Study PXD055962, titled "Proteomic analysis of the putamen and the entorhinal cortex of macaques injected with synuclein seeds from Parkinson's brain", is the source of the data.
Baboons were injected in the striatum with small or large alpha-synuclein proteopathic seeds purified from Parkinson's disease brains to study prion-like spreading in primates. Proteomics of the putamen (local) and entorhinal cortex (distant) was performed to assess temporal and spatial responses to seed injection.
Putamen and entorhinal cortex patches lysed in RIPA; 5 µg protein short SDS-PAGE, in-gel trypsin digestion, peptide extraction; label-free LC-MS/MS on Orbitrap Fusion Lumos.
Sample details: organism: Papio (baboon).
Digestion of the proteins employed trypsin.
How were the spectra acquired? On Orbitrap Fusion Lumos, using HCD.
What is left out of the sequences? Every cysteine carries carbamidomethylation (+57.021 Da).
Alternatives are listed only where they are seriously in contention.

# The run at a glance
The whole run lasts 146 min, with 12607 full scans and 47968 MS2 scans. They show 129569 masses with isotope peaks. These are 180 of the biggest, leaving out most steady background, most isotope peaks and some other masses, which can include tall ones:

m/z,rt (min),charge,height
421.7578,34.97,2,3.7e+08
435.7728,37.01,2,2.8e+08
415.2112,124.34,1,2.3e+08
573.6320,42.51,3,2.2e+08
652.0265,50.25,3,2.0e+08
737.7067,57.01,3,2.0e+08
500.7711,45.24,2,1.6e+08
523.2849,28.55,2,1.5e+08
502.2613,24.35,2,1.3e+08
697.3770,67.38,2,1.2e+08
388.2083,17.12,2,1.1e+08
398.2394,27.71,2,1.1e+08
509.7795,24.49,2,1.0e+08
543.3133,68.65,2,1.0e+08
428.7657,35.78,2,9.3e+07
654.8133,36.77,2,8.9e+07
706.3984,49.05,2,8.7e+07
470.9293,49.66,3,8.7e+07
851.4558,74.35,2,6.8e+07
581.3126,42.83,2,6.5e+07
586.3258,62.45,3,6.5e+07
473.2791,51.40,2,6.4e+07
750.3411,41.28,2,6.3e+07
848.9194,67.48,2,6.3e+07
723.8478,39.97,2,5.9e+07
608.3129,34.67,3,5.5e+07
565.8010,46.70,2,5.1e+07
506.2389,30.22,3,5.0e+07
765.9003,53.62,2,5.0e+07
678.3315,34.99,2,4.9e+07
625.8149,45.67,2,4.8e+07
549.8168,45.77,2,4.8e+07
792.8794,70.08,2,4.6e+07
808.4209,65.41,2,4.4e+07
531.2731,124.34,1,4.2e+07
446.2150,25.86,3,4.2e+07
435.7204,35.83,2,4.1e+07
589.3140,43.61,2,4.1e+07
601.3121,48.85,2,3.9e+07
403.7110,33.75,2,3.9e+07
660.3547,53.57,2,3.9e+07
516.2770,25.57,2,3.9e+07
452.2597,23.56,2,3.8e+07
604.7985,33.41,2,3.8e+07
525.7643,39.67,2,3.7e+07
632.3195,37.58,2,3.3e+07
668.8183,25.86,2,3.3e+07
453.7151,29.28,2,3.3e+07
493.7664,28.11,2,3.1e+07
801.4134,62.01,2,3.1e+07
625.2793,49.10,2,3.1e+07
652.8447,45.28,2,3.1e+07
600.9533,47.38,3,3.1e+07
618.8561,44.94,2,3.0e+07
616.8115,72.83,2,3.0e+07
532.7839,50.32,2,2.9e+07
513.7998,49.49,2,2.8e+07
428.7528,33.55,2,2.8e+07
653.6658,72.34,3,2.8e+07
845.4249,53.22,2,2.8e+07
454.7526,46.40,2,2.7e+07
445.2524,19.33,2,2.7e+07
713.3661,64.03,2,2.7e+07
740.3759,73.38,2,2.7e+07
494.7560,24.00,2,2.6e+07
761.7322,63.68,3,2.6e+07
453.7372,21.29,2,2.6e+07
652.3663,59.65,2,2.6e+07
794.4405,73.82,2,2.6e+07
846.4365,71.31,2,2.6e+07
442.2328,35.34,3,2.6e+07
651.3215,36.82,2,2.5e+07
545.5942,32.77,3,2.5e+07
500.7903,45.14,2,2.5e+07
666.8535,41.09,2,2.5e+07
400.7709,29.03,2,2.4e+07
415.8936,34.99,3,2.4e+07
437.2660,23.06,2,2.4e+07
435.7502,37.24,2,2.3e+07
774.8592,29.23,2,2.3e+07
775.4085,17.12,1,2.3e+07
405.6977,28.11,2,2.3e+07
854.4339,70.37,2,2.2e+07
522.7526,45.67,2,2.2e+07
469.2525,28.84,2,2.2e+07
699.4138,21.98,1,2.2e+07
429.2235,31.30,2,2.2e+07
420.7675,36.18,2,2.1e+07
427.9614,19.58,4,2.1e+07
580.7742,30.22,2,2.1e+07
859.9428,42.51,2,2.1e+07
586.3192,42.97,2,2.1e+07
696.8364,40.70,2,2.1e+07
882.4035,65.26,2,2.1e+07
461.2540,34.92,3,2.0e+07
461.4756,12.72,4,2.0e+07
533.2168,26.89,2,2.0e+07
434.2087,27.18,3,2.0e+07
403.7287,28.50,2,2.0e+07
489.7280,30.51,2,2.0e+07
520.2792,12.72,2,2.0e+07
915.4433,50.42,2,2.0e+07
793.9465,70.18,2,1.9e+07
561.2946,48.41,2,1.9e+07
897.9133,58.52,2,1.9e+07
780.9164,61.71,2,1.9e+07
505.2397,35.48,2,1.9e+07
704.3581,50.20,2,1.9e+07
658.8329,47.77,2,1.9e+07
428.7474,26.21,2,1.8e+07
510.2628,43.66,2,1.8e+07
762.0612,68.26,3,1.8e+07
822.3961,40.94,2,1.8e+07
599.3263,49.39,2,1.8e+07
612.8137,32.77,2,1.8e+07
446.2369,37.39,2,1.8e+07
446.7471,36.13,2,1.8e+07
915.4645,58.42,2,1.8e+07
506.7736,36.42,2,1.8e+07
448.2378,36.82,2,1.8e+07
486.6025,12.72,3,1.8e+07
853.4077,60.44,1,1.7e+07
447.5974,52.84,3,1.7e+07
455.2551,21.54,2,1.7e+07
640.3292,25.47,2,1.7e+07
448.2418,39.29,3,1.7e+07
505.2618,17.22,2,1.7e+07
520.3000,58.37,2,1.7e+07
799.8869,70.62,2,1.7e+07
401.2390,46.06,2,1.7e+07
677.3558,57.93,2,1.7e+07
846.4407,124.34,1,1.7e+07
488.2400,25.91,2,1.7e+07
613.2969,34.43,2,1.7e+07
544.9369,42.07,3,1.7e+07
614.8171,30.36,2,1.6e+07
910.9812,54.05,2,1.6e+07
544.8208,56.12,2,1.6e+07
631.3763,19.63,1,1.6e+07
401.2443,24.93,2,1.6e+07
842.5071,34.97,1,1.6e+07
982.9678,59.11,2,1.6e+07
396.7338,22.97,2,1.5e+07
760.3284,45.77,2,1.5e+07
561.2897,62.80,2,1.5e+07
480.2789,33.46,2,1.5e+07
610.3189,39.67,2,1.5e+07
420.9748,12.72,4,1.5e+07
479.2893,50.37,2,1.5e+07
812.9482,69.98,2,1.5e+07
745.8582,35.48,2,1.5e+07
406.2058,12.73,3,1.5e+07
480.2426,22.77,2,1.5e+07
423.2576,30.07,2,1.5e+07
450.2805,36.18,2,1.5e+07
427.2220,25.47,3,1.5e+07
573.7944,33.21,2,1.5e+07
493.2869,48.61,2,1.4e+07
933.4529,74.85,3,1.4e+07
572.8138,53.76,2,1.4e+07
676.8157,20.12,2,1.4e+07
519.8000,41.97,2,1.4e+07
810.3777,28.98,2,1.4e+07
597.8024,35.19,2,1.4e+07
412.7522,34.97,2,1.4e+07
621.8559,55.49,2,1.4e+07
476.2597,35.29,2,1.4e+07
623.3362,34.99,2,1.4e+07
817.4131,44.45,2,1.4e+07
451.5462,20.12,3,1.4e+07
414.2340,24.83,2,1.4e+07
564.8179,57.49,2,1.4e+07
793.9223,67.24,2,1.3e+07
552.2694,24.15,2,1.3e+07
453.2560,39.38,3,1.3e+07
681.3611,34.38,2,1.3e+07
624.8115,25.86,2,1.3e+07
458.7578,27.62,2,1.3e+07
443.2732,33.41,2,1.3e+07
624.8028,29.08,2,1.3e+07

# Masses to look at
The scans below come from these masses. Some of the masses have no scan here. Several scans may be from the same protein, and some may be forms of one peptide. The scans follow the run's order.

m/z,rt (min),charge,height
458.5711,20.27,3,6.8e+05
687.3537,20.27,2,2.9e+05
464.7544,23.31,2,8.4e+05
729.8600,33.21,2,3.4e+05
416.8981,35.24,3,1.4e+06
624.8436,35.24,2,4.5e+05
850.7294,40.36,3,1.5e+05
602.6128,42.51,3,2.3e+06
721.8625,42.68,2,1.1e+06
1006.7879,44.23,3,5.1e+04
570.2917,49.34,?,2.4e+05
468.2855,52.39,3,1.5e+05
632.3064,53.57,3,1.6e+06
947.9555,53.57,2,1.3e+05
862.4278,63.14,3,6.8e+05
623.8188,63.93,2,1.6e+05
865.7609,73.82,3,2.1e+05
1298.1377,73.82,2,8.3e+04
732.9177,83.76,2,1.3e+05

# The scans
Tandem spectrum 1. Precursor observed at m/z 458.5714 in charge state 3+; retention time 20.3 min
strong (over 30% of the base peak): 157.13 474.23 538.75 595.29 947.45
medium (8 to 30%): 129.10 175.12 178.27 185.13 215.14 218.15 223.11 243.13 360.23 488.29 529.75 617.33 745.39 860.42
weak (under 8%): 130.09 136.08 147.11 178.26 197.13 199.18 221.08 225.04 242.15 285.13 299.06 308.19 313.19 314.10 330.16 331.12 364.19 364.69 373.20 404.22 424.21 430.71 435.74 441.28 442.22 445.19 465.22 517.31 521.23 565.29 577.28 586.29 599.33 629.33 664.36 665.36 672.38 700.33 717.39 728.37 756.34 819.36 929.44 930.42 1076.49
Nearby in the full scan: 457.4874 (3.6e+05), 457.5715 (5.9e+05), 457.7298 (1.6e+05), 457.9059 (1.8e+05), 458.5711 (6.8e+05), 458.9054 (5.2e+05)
Identified fragments:
147.11  y1+ +K
360.23  y3+ +GR
488.29  y4+ +Q
617.33  y5+ +E
745.39  y6+ +Q
373.20  y6++
860.42  y7+ +D
430.71  y7++
947.45  y8+ +S
474.23  y8++
1076.49  y9+ +E
538.75  y9++
595.29  y10++ +L
185.13  b2+ +AI
129.10  y1-H2O+
130.09  y1-NH3+
599.33  y5-H2O+
728.37  y6-NH3+
364.19  y6-H2O++
364.69  y6-NH3++
929.44  y8-H2O+
930.42  y8-NH3+
465.22  y8-H2O++
529.75  y9-H2O++
586.29  y10-H2O++
157.13  a2+
215.14  int LE-CO
243.13  int LE
330.16  int LES
331.12  int SDQ
445.19  int LESD
Candidate: AILESDQEQGRK [99%]

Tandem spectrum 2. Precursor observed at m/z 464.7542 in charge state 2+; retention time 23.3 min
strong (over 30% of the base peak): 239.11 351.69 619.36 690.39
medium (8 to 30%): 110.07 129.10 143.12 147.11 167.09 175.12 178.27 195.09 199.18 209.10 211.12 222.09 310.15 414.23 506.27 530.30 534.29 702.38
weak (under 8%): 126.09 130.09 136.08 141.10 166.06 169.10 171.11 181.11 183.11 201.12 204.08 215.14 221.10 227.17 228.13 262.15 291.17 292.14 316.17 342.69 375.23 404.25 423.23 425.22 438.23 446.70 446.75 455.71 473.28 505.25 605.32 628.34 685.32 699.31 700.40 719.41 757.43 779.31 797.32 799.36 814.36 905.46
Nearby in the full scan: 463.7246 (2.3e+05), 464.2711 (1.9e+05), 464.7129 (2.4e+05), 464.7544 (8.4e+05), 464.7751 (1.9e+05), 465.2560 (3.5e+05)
Identified fragments:
175.12  y1+ +R
262.15  y2+ +S
375.23  y3+ +I
506.27  y4+ +M
619.36  y5+ +I
690.39  y6+ +A
414.23  y7++ +H
239.11  b2+ +TH
310.15  b3+ +A
423.23  b4+ +I
221.10  b2-H2O+
292.14  b3-H2O+
211.12  a2+
181.11  int HA-CO
183.11  int IS-H2O
201.12  int IS
209.10  int HA
316.17  int AIM
110.07  H immonium
Candidate: THAIMISR [99%]

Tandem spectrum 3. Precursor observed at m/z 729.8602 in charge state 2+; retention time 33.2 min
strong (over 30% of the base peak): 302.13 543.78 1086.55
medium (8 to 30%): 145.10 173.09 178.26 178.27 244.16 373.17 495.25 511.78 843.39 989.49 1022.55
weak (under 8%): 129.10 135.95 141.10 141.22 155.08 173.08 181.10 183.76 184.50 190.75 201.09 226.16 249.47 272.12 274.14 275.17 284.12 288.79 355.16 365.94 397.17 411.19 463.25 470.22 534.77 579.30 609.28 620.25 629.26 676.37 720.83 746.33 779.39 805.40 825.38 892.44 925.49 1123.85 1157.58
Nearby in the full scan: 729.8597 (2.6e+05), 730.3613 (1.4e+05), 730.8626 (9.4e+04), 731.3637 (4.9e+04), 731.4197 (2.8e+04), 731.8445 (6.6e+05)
Identified fragments:
244.16  y2+ +PK
676.37  y6+
805.40  y7+ +E
892.44  y8+ +S
989.49  y9+ +P
495.25  y9++
1086.55  y10+ +P
543.78  y10++
1157.58  y11+ +A
579.30  y11++
173.09  b2+ +TA
302.13  b3+ +E
373.17  b4+ +A
470.22  b5+ +P
129.10  y1-H2O+
226.16  y2-H2O+
925.49  y9-CH4SO+
463.25  y9-CH4SO++
1022.55  y10-CH4SO+
511.78  y10-CH4SO++
534.77  y10-H2O++
155.08  b2-H2O+
284.12  b3-H2O+
355.16  b4-H2O+
145.10  a2+
274.14  a3+
201.09  int AE
272.12  int AEA
411.19  int PPSE
629.26  int PPSEAM[+15.9949]
Candidate: TAEAPPSEAM[+15.9949]TLPK [99%]

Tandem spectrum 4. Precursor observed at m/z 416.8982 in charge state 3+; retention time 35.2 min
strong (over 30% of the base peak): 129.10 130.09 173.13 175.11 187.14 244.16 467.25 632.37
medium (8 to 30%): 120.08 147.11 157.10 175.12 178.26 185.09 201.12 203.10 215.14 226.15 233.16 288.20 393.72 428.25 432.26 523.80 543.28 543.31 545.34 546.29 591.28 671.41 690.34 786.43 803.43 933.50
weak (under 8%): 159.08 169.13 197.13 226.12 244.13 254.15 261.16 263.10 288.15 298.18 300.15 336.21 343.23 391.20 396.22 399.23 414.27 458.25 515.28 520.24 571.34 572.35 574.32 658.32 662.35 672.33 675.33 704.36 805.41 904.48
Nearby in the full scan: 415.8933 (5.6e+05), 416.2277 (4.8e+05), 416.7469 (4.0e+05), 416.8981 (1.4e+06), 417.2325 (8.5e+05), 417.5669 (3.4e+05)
Identified fragments:
147.11  y1+ +K
244.16  y2+ +P
343.23  y3+ +V
414.27  y4+ +A
543.31  y5+ +E
671.41  y6+ +K
336.21  y6++
786.43  y7+ +D
393.72  y7++
933.50  y8+ +F
467.25  y8++
523.80  y9++ +I
574.32  y10++ +T
203.10  b2+ +TT
129.10  y1-H2O+
130.09  y1-NH3+
226.15  y2-H2O+
515.28  y9-NH3++
185.09  b2-H2O+
298.18  b3-H2O+
543.28  b10-NH3++
175.11  a2+
169.13  int VP-CO
187.14  int TI-CO
197.13  int VP
215.14  int TI
233.16  int IF-CO
244.13  int DK
261.16  int IF
263.10  int FD
300.15  int EAV
391.20  int FDK
428.25  int KEAV
520.24  int FDKE
120.08  F immonium
Candidate: TTIFDKEAVPK [99%]

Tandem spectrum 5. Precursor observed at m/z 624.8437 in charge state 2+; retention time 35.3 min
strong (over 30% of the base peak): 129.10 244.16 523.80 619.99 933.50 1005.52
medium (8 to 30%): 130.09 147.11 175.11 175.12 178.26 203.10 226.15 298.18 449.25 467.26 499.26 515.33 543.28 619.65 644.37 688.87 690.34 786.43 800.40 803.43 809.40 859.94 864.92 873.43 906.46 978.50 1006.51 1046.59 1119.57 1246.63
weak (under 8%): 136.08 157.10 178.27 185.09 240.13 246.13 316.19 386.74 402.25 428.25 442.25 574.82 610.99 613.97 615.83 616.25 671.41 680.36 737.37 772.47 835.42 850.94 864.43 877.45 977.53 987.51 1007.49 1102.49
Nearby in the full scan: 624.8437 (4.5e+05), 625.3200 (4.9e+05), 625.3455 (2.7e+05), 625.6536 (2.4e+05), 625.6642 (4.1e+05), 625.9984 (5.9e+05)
Same neutral mass as scan 4, at another charge and at about the same time. Shared peaks include that scan's b2+, y1+, y2+, y6+, y7+, y8+, y8++ and y9++.
Identified fragments:
147.11  y1+ +K
244.16  y2+ +P
671.41  y6+
786.43  y7+ +D
933.50  y8+ +F
467.26  y8++
1046.59  y9+ +I
523.80  y9++
203.10  b2+ +TT
316.19  b3+ +I
835.42  b7+
906.46  b8+ +A
1005.52  b9+ +V
129.10  y1-H2O+
130.09  y1-NH3+
226.15  y2-H2O+
185.09  b2-H2O+
298.18  b3-H2O+
987.51  b9-H2O+
543.28  b10-NH3++
175.11  a2+
977.53  a9+
615.83  prec-H2O++
428.25  int KEAV
Candidate: TTIFDKEAVPK [99%]
Probable co-eluting peptide: KQEELTDEEKEIINR, charge 3, m/z 625.32; its peaks: y1+ 175.12, y3+ 402.25, y4+ 515.33, y5+ 644.37, y6+ 772.47, b9+ 1102.49, y10+ 1246.63

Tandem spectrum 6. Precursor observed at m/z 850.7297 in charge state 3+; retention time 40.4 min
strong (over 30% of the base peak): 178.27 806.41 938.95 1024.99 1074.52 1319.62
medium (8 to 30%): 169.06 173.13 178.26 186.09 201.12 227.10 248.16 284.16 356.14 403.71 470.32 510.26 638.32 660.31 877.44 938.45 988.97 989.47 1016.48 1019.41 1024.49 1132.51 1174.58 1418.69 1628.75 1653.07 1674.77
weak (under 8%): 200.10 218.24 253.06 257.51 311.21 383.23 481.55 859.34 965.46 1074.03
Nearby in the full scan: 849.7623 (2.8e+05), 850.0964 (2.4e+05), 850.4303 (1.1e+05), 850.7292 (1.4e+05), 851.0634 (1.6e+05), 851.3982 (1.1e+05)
Identified fragments:
510.26  y4+
638.32  y6+ +GA
806.41  y8+ +PA
403.71  y8++
877.44  y9+ +A
1319.62  y13+
660.31  y13++
1418.69  y14+ +V
186.09  b2+ +GQ
1019.41  b10+
1132.51  b11+ +I
169.06  b2-NH3+
200.10  int AGA
356.14  int PEE
Candidate: GQMESSAEAQIVPEESAPAGAPHEK [90%]

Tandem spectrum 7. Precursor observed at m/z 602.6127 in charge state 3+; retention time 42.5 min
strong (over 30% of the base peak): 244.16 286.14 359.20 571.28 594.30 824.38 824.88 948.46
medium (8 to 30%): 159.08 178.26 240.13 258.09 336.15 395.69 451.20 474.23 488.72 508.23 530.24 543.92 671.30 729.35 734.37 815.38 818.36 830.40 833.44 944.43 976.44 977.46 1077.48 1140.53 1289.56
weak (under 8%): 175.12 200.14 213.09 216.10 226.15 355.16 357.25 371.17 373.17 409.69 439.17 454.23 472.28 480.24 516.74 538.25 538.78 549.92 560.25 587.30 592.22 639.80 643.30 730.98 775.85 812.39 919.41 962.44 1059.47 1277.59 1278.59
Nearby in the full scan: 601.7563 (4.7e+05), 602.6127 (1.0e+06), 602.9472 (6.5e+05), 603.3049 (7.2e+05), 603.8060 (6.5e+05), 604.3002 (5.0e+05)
Identified fragments:
175.12  y1+ +R
359.20  y3+ +PS
474.23  y4+ +D
571.28  y5+ +P
286.14  y5++
729.35  y7+ +GT
830.40  y8+ +T
977.46  y9+ +F
1140.53  y10+ +Y
1277.59  y11+ +H
775.85  y13++ +CI
824.38  y14++ +P
549.92  y14+++
159.08  b2+ +SA
976.44  b8+
488.72  b8++
1077.48  b9+ +T
812.39  y8-H2O+
815.38  y14-H2O++
1059.47  b9-H2O+
530.24  b9-H2O++
213.09  int PD
258.09  int PC
371.17  int PCI
508.23  int PCIH
671.30  int PCIHY
818.36  int PCIHYF
824.88  y14++ isotope
1278.59  y11+ isotope
Candidate: SAPCIHYFTGTPDPSR [99%]

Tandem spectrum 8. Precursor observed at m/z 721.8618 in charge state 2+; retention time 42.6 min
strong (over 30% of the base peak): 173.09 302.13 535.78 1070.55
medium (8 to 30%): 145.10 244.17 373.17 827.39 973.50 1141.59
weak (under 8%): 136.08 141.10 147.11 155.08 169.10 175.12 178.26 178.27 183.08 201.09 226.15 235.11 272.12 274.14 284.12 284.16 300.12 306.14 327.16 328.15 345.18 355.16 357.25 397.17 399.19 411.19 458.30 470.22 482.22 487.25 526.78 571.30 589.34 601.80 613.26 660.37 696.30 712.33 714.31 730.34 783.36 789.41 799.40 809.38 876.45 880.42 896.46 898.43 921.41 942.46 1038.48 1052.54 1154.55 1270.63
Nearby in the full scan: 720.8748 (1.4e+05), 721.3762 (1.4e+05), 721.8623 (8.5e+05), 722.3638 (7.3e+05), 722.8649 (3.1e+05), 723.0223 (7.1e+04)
Against scan 3, this peptide measures about 16.00 Da lighter. Shared peaks include scan 3's b2+, b3+, b4+, b5+ and y2+. Shifted by that mass, divided by the ion's charge: that scan's y6+ to 660.37, y7+ to 789.41, y8+ to 876.45, y9+ to 973.50, y9++ to 487.25.
Identified fragments:
147.11  y1+ +K
244.17  y2+ +P
357.25  y3+ +L
458.30  y4+ +T
589.34  y5+ +M
660.37  y6+ +A
789.41  y7+ +E
876.45  y8+ +S
973.50  y9+ +P
487.25  y9++
1070.55  y10+ +P
535.78  y10++
1141.59  y11+ +A
571.30  y11++
1270.63  y12+ +E
173.09  b2+ +TA
302.13  b3+ +E
373.17  b4+ +A
470.22  b5+ +P
226.15  y2-H2O+
1052.54  y10-H2O+
526.78  y10-H2O++
155.08  b2-H2O+
284.12  b3-H2O+
355.16  b4-H2O+
145.10  a2+
274.14  a3+
345.18  a4+
141.10  int AP-CO
169.10  int AP
183.08  int AE-H2O
201.09  int AE
272.12  int AEA
411.19  int PPSE
482.22  int PPSEA
613.26  int PPSEAM
Candidate: TAEAPPSEAMTLPK [99%]

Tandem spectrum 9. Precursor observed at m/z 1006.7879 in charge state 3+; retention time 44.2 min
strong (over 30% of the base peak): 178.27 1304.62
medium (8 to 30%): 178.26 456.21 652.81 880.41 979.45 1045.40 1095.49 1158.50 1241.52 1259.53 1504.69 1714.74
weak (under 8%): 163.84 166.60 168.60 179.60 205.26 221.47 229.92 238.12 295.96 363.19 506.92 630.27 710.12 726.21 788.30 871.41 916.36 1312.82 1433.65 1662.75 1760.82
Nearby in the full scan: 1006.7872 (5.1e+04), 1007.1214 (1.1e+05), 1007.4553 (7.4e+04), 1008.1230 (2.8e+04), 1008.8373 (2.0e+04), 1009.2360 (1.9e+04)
Identified fragments:
363.19  y3+ +SEK
979.45  y8+
1304.62  y11+ +PLD
652.81  y11++
1433.65  y12+ +E
1504.69  y13+ +A
1662.75  y15+ +SA
880.41  y16++ +P
788.30  b6+
916.36  b7+ +Q
1045.40  b8+ +E
1158.50  b9+ +L
1259.53  b10+ +T
630.27  b10++
1714.74  b15+
871.41  y16-H2O++
1241.52  b10-H2O+
456.21  int PSAAE
Candidate: MEFHDQQELTPSAAEPLDTKEEESEK [90%]

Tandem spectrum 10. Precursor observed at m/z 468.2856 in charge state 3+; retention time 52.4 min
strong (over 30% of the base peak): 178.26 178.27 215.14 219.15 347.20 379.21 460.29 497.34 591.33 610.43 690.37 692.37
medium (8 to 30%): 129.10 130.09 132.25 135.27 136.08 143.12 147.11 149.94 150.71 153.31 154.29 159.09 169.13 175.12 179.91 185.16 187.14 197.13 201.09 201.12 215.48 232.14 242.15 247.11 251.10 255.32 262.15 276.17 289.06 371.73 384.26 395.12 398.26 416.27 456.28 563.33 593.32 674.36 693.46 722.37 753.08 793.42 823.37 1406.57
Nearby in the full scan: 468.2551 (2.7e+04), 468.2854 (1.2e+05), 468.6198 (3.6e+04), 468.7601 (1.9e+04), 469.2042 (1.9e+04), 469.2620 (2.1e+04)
Identified fragments:
175.12  y1+ +R
276.17  y2+ +T
347.20  y3+ +A
460.29  y4+ +L
591.33  y5+ +M
692.37  y6+ +T
793.42  y7+ +T
384.26  b4+
497.34  b5+ +I
610.43  b6+ +L
674.36  y6-H2O+
693.46  b7-H2O+
242.15  int GAI
Candidate: LK[+14.0157]GAILTTMLATR [85%]; something else [15%]

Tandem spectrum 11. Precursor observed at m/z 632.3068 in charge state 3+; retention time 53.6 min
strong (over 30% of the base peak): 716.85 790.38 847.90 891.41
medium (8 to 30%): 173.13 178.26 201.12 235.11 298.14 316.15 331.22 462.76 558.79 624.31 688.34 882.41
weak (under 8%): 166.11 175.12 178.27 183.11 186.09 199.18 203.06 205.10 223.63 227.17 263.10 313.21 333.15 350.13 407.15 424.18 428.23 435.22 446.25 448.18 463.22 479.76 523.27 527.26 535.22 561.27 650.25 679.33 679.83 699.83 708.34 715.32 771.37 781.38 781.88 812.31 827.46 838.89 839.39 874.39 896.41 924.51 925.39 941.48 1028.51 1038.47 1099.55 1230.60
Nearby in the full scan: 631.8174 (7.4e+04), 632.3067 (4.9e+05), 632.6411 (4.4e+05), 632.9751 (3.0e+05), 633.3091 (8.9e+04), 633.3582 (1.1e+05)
Identified fragments:
175.12  y1+ +R
331.22  y2+ +R
166.11  y2++
446.25  y3+ +D
223.63  y3++
561.27  y4+ +D
479.76  y8++
523.27  y9++ +S
558.79  y10++ +A
624.31  y11++ +M
688.34  y12++ +Q
716.85  y13++ +G
790.38  y14++ +F
527.26  y14+++
847.90  y15++ +D
891.41  y16++ +S
201.12  b2+ +IS
316.15  b3+ +D
463.22  b4+ +F
313.21  y2-H2O+
428.23  y3-H2O+
771.37  y6-NH3+
941.48  y8-NH3+
1028.51  y9-NH3+
1099.55  y10-NH3+
679.33  y12-H2O++
679.83  y12-NH3++
708.34  y13-NH3++
781.38  y14-H2O++
781.88  y14-NH3++
838.89  y15-H2O++
839.39  y15-NH3++
882.41  y16-H2O++
183.11  b2-H2O+
298.14  b3-H2O+
173.13  a2+
435.22  a4+
186.09  int GQ
203.06  int SD
205.10  int FG
235.11  int DF-CO
263.10  int DF
333.15  int FGQ
350.13  int SDF
407.15  int SDFG
448.18  int DFGQ
Candidate: ISDFGQMASGLNIDDRR [99%]

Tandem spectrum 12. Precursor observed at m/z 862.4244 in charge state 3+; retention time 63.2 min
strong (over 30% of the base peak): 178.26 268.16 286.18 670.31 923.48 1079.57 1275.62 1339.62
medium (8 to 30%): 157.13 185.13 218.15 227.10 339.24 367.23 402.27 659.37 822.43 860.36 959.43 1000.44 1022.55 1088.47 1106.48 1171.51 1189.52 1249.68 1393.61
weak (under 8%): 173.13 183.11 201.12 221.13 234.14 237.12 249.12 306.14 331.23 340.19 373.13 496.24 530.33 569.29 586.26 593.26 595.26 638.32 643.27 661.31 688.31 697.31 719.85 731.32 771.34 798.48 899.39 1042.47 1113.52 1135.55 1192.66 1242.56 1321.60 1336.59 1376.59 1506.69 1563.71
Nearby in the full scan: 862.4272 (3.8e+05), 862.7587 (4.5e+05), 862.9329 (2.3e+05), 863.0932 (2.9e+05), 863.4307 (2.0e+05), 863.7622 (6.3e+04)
Identified fragments:
218.15  y2+ +AK
331.23  y3+ +L
402.27  y4+ +A
530.33  y5+ +Q
659.37  y6+ +E
822.43  y7+ +Y
923.48  y8+ +T
1022.55  y9+ +V
1079.57  y10+ +G
1192.66  y11+ +L
1249.68  y12+ +G
731.32  b7+
860.36  b8+ +E
959.43  b9+ +V
1088.47  b10+ +E
1189.52  b11+ +T
595.26  b11++
1336.59  b12+ +F
1393.61  b13+ +G
697.31  b13++
1506.69  b14+ +L
1563.71  b15+ +G
201.12  y2-NH3+
1171.51  b11-H2O+
586.26  b11-H2O++
1376.59  b13-NH3+
688.31  b13-H2O++
221.13  int TF-CO
249.12  int TF
306.14  int TFG
373.13  int EAGD
Candidate: KTEEAGDEVETFGLGVTYEQALAK [99%]
Probable co-eluting peptide: ALTVPELTQQM[+15.9949]FDSK, charge 2, m/z 862.43; its peaks: b2+ 185.13, y2+ 234.14, b3+ 286.18, y4+ 496.24, y5+ 643.27, y6+ 771.34, y7+ 899.39, y8+ 1000.44, y9+ 1113.52, y11+ 1339.62

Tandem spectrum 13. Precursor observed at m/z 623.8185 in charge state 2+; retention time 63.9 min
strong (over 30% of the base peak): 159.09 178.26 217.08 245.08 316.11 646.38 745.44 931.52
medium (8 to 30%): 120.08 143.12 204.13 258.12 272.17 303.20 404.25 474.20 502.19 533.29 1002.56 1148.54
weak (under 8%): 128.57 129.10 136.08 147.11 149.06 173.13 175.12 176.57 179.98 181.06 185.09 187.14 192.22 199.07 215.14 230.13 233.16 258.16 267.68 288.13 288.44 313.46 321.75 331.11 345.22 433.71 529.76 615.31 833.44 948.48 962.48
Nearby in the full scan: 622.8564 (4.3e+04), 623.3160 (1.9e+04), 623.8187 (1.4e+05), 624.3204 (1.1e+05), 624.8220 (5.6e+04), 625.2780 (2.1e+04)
Identified fragments:
147.11  y1+ +K
204.13  y2+ +G
303.20  y3+ +V
404.25  y4+ +T
533.29  y5+ +E
646.38  y6+ +L
745.44  y7+ +V
931.52  y8+ +W
1002.56  y9+ +A
245.08  b2+ +DE
316.11  b3+ +A
502.19  b4+ +W
129.10  y1-H2O+
217.08  a2+
474.20  a4+
615.31  prec-NH3++
230.13  int AW-CO
258.12  int AW
159.09  W immonium
Candidate: DEAWVLETVGK [99%]

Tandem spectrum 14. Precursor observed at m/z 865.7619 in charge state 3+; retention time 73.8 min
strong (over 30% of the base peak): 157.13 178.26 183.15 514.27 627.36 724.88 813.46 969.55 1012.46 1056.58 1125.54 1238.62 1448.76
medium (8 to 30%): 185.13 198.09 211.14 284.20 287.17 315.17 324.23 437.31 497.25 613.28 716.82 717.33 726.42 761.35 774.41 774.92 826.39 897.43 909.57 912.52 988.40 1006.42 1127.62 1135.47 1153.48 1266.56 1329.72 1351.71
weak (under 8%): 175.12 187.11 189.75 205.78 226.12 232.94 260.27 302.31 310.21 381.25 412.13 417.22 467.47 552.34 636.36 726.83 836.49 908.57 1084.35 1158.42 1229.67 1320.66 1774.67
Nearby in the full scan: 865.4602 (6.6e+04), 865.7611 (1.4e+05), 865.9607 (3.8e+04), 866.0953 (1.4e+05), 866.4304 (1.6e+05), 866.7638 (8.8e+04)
Identified fragments:
175.12  y1+ +R
417.22  y3+ +QN
514.27  y4+ +P
627.36  y5+ +L
726.42  y6+ +V
813.46  y7+ +S
912.52  y8+ +V
969.55  y9+ +G
1056.58  y10+ +S
1127.62  y11+ +A
1329.72  y13+ +TT
315.17  b4+
1006.42  b10+
1153.48  b11+ +F
1266.56  b12+ +L
497.25  y4-NH3+
198.09  b3-H2O+
988.40  b10-H2O+
1135.47  b11-H2O+
287.17  a4+
310.21  int VLP
Candidate: ASGVCIDSESFLTTASGVSVLPQNR [99%]
Probable co-eluting peptide: AIVPILLDANVSTYDK, charge 2, m/z 866.48; its peaks: b2+ 185.13, b3+ 284.20, b4+ 381.25, y5+ 613.28, y7+ 826.39, y8+ 897.43, y9+ 1012.46, y10+ 1125.54, y11+ 1238.62, y12+ 1351.71, y13+ 1448.76

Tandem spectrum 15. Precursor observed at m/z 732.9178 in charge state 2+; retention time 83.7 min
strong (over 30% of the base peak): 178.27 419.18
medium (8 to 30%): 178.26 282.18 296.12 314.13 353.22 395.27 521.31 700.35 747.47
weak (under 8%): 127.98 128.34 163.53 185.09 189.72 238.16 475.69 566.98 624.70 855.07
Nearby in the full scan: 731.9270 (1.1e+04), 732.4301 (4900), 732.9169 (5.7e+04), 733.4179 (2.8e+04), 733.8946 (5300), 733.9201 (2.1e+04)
Identified fragments:
419.18  y4+
700.35  y7+ +PAL
395.27  b4+
747.47  b8-H2O+
282.18  int LPA
296.12  int PSE-H2O
314.13  int PSE
353.22  int PALA
Candidate: LLPALASVPALPSES [60%]; something else [40%]

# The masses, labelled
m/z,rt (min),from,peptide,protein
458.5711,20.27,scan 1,AILESDQEQGRK,Secernin 1 (A0A096MSI2)
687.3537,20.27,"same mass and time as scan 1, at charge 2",AILESDQEQGRK,Secernin 1 (A0A096MSI2)
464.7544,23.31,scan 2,THAIMISR,Secernin 1 (A0A096MSI2)
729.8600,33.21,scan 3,TAEAPPSEAM[+15.9949]TLPK,MAP2
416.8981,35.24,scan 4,TTIFDKEAVPK,MAP2
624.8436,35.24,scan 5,TTIFDKEAVPK,MAP2
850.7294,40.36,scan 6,GQMESSAEAQIVPEESAPAGAPHEK,MAP2
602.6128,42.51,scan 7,SAPCIHYFTGTPDPSR,Secernin 1 (A0A096MSI2)
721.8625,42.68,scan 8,TAEAPPSEAMTLPK,MAP2
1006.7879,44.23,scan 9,MEFHDQQELTPSAAEPLDTKEEESEK,MAP2
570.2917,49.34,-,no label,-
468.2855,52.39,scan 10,LK[+14.0157]GAILTTMLATR,CAMK2A
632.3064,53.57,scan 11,ISDFGQMASGLNIDDRR,MAP2
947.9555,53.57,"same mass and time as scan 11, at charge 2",ISDFGQMASGLNIDDRR,MAP2
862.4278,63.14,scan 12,KTEEAGDEVETFGLGVTYEQALAK,MAP2
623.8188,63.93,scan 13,DEAWVLETVGK,Secernin 1 (A0A096MSI2)
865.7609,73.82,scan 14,ASGVCIDSESFLTTASGVSVLPQNR,Secernin 1 (A0A096MSI2)
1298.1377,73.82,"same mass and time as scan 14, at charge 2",ASGVCIDSESFLTTASGVSVLPQNR,Secernin 1 (A0A096MSI2)
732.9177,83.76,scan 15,LLPALASVPALPSES (uncertain),"ACY1, if the peptide is right"

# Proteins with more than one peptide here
- Scans 1, 2, 7, 13 and 14: 5 peptides of Secernin 1 (A0A096MSI2, Papio anubis). These scans cover residues 131-138, 229-239, 328-368 and 422-433 of its 480 residues.
- Scans 3, 4, 5, 6, 8, 9, 11 and 12: 6 peptides of Microtubule-associated protein (MAP2, A0A8I5NUT6, Papio anubis). These scans cover residues 189-213, 241-266, 461-474, 530-540, 1061-1084 and 1132-1148 of its 1994 residues.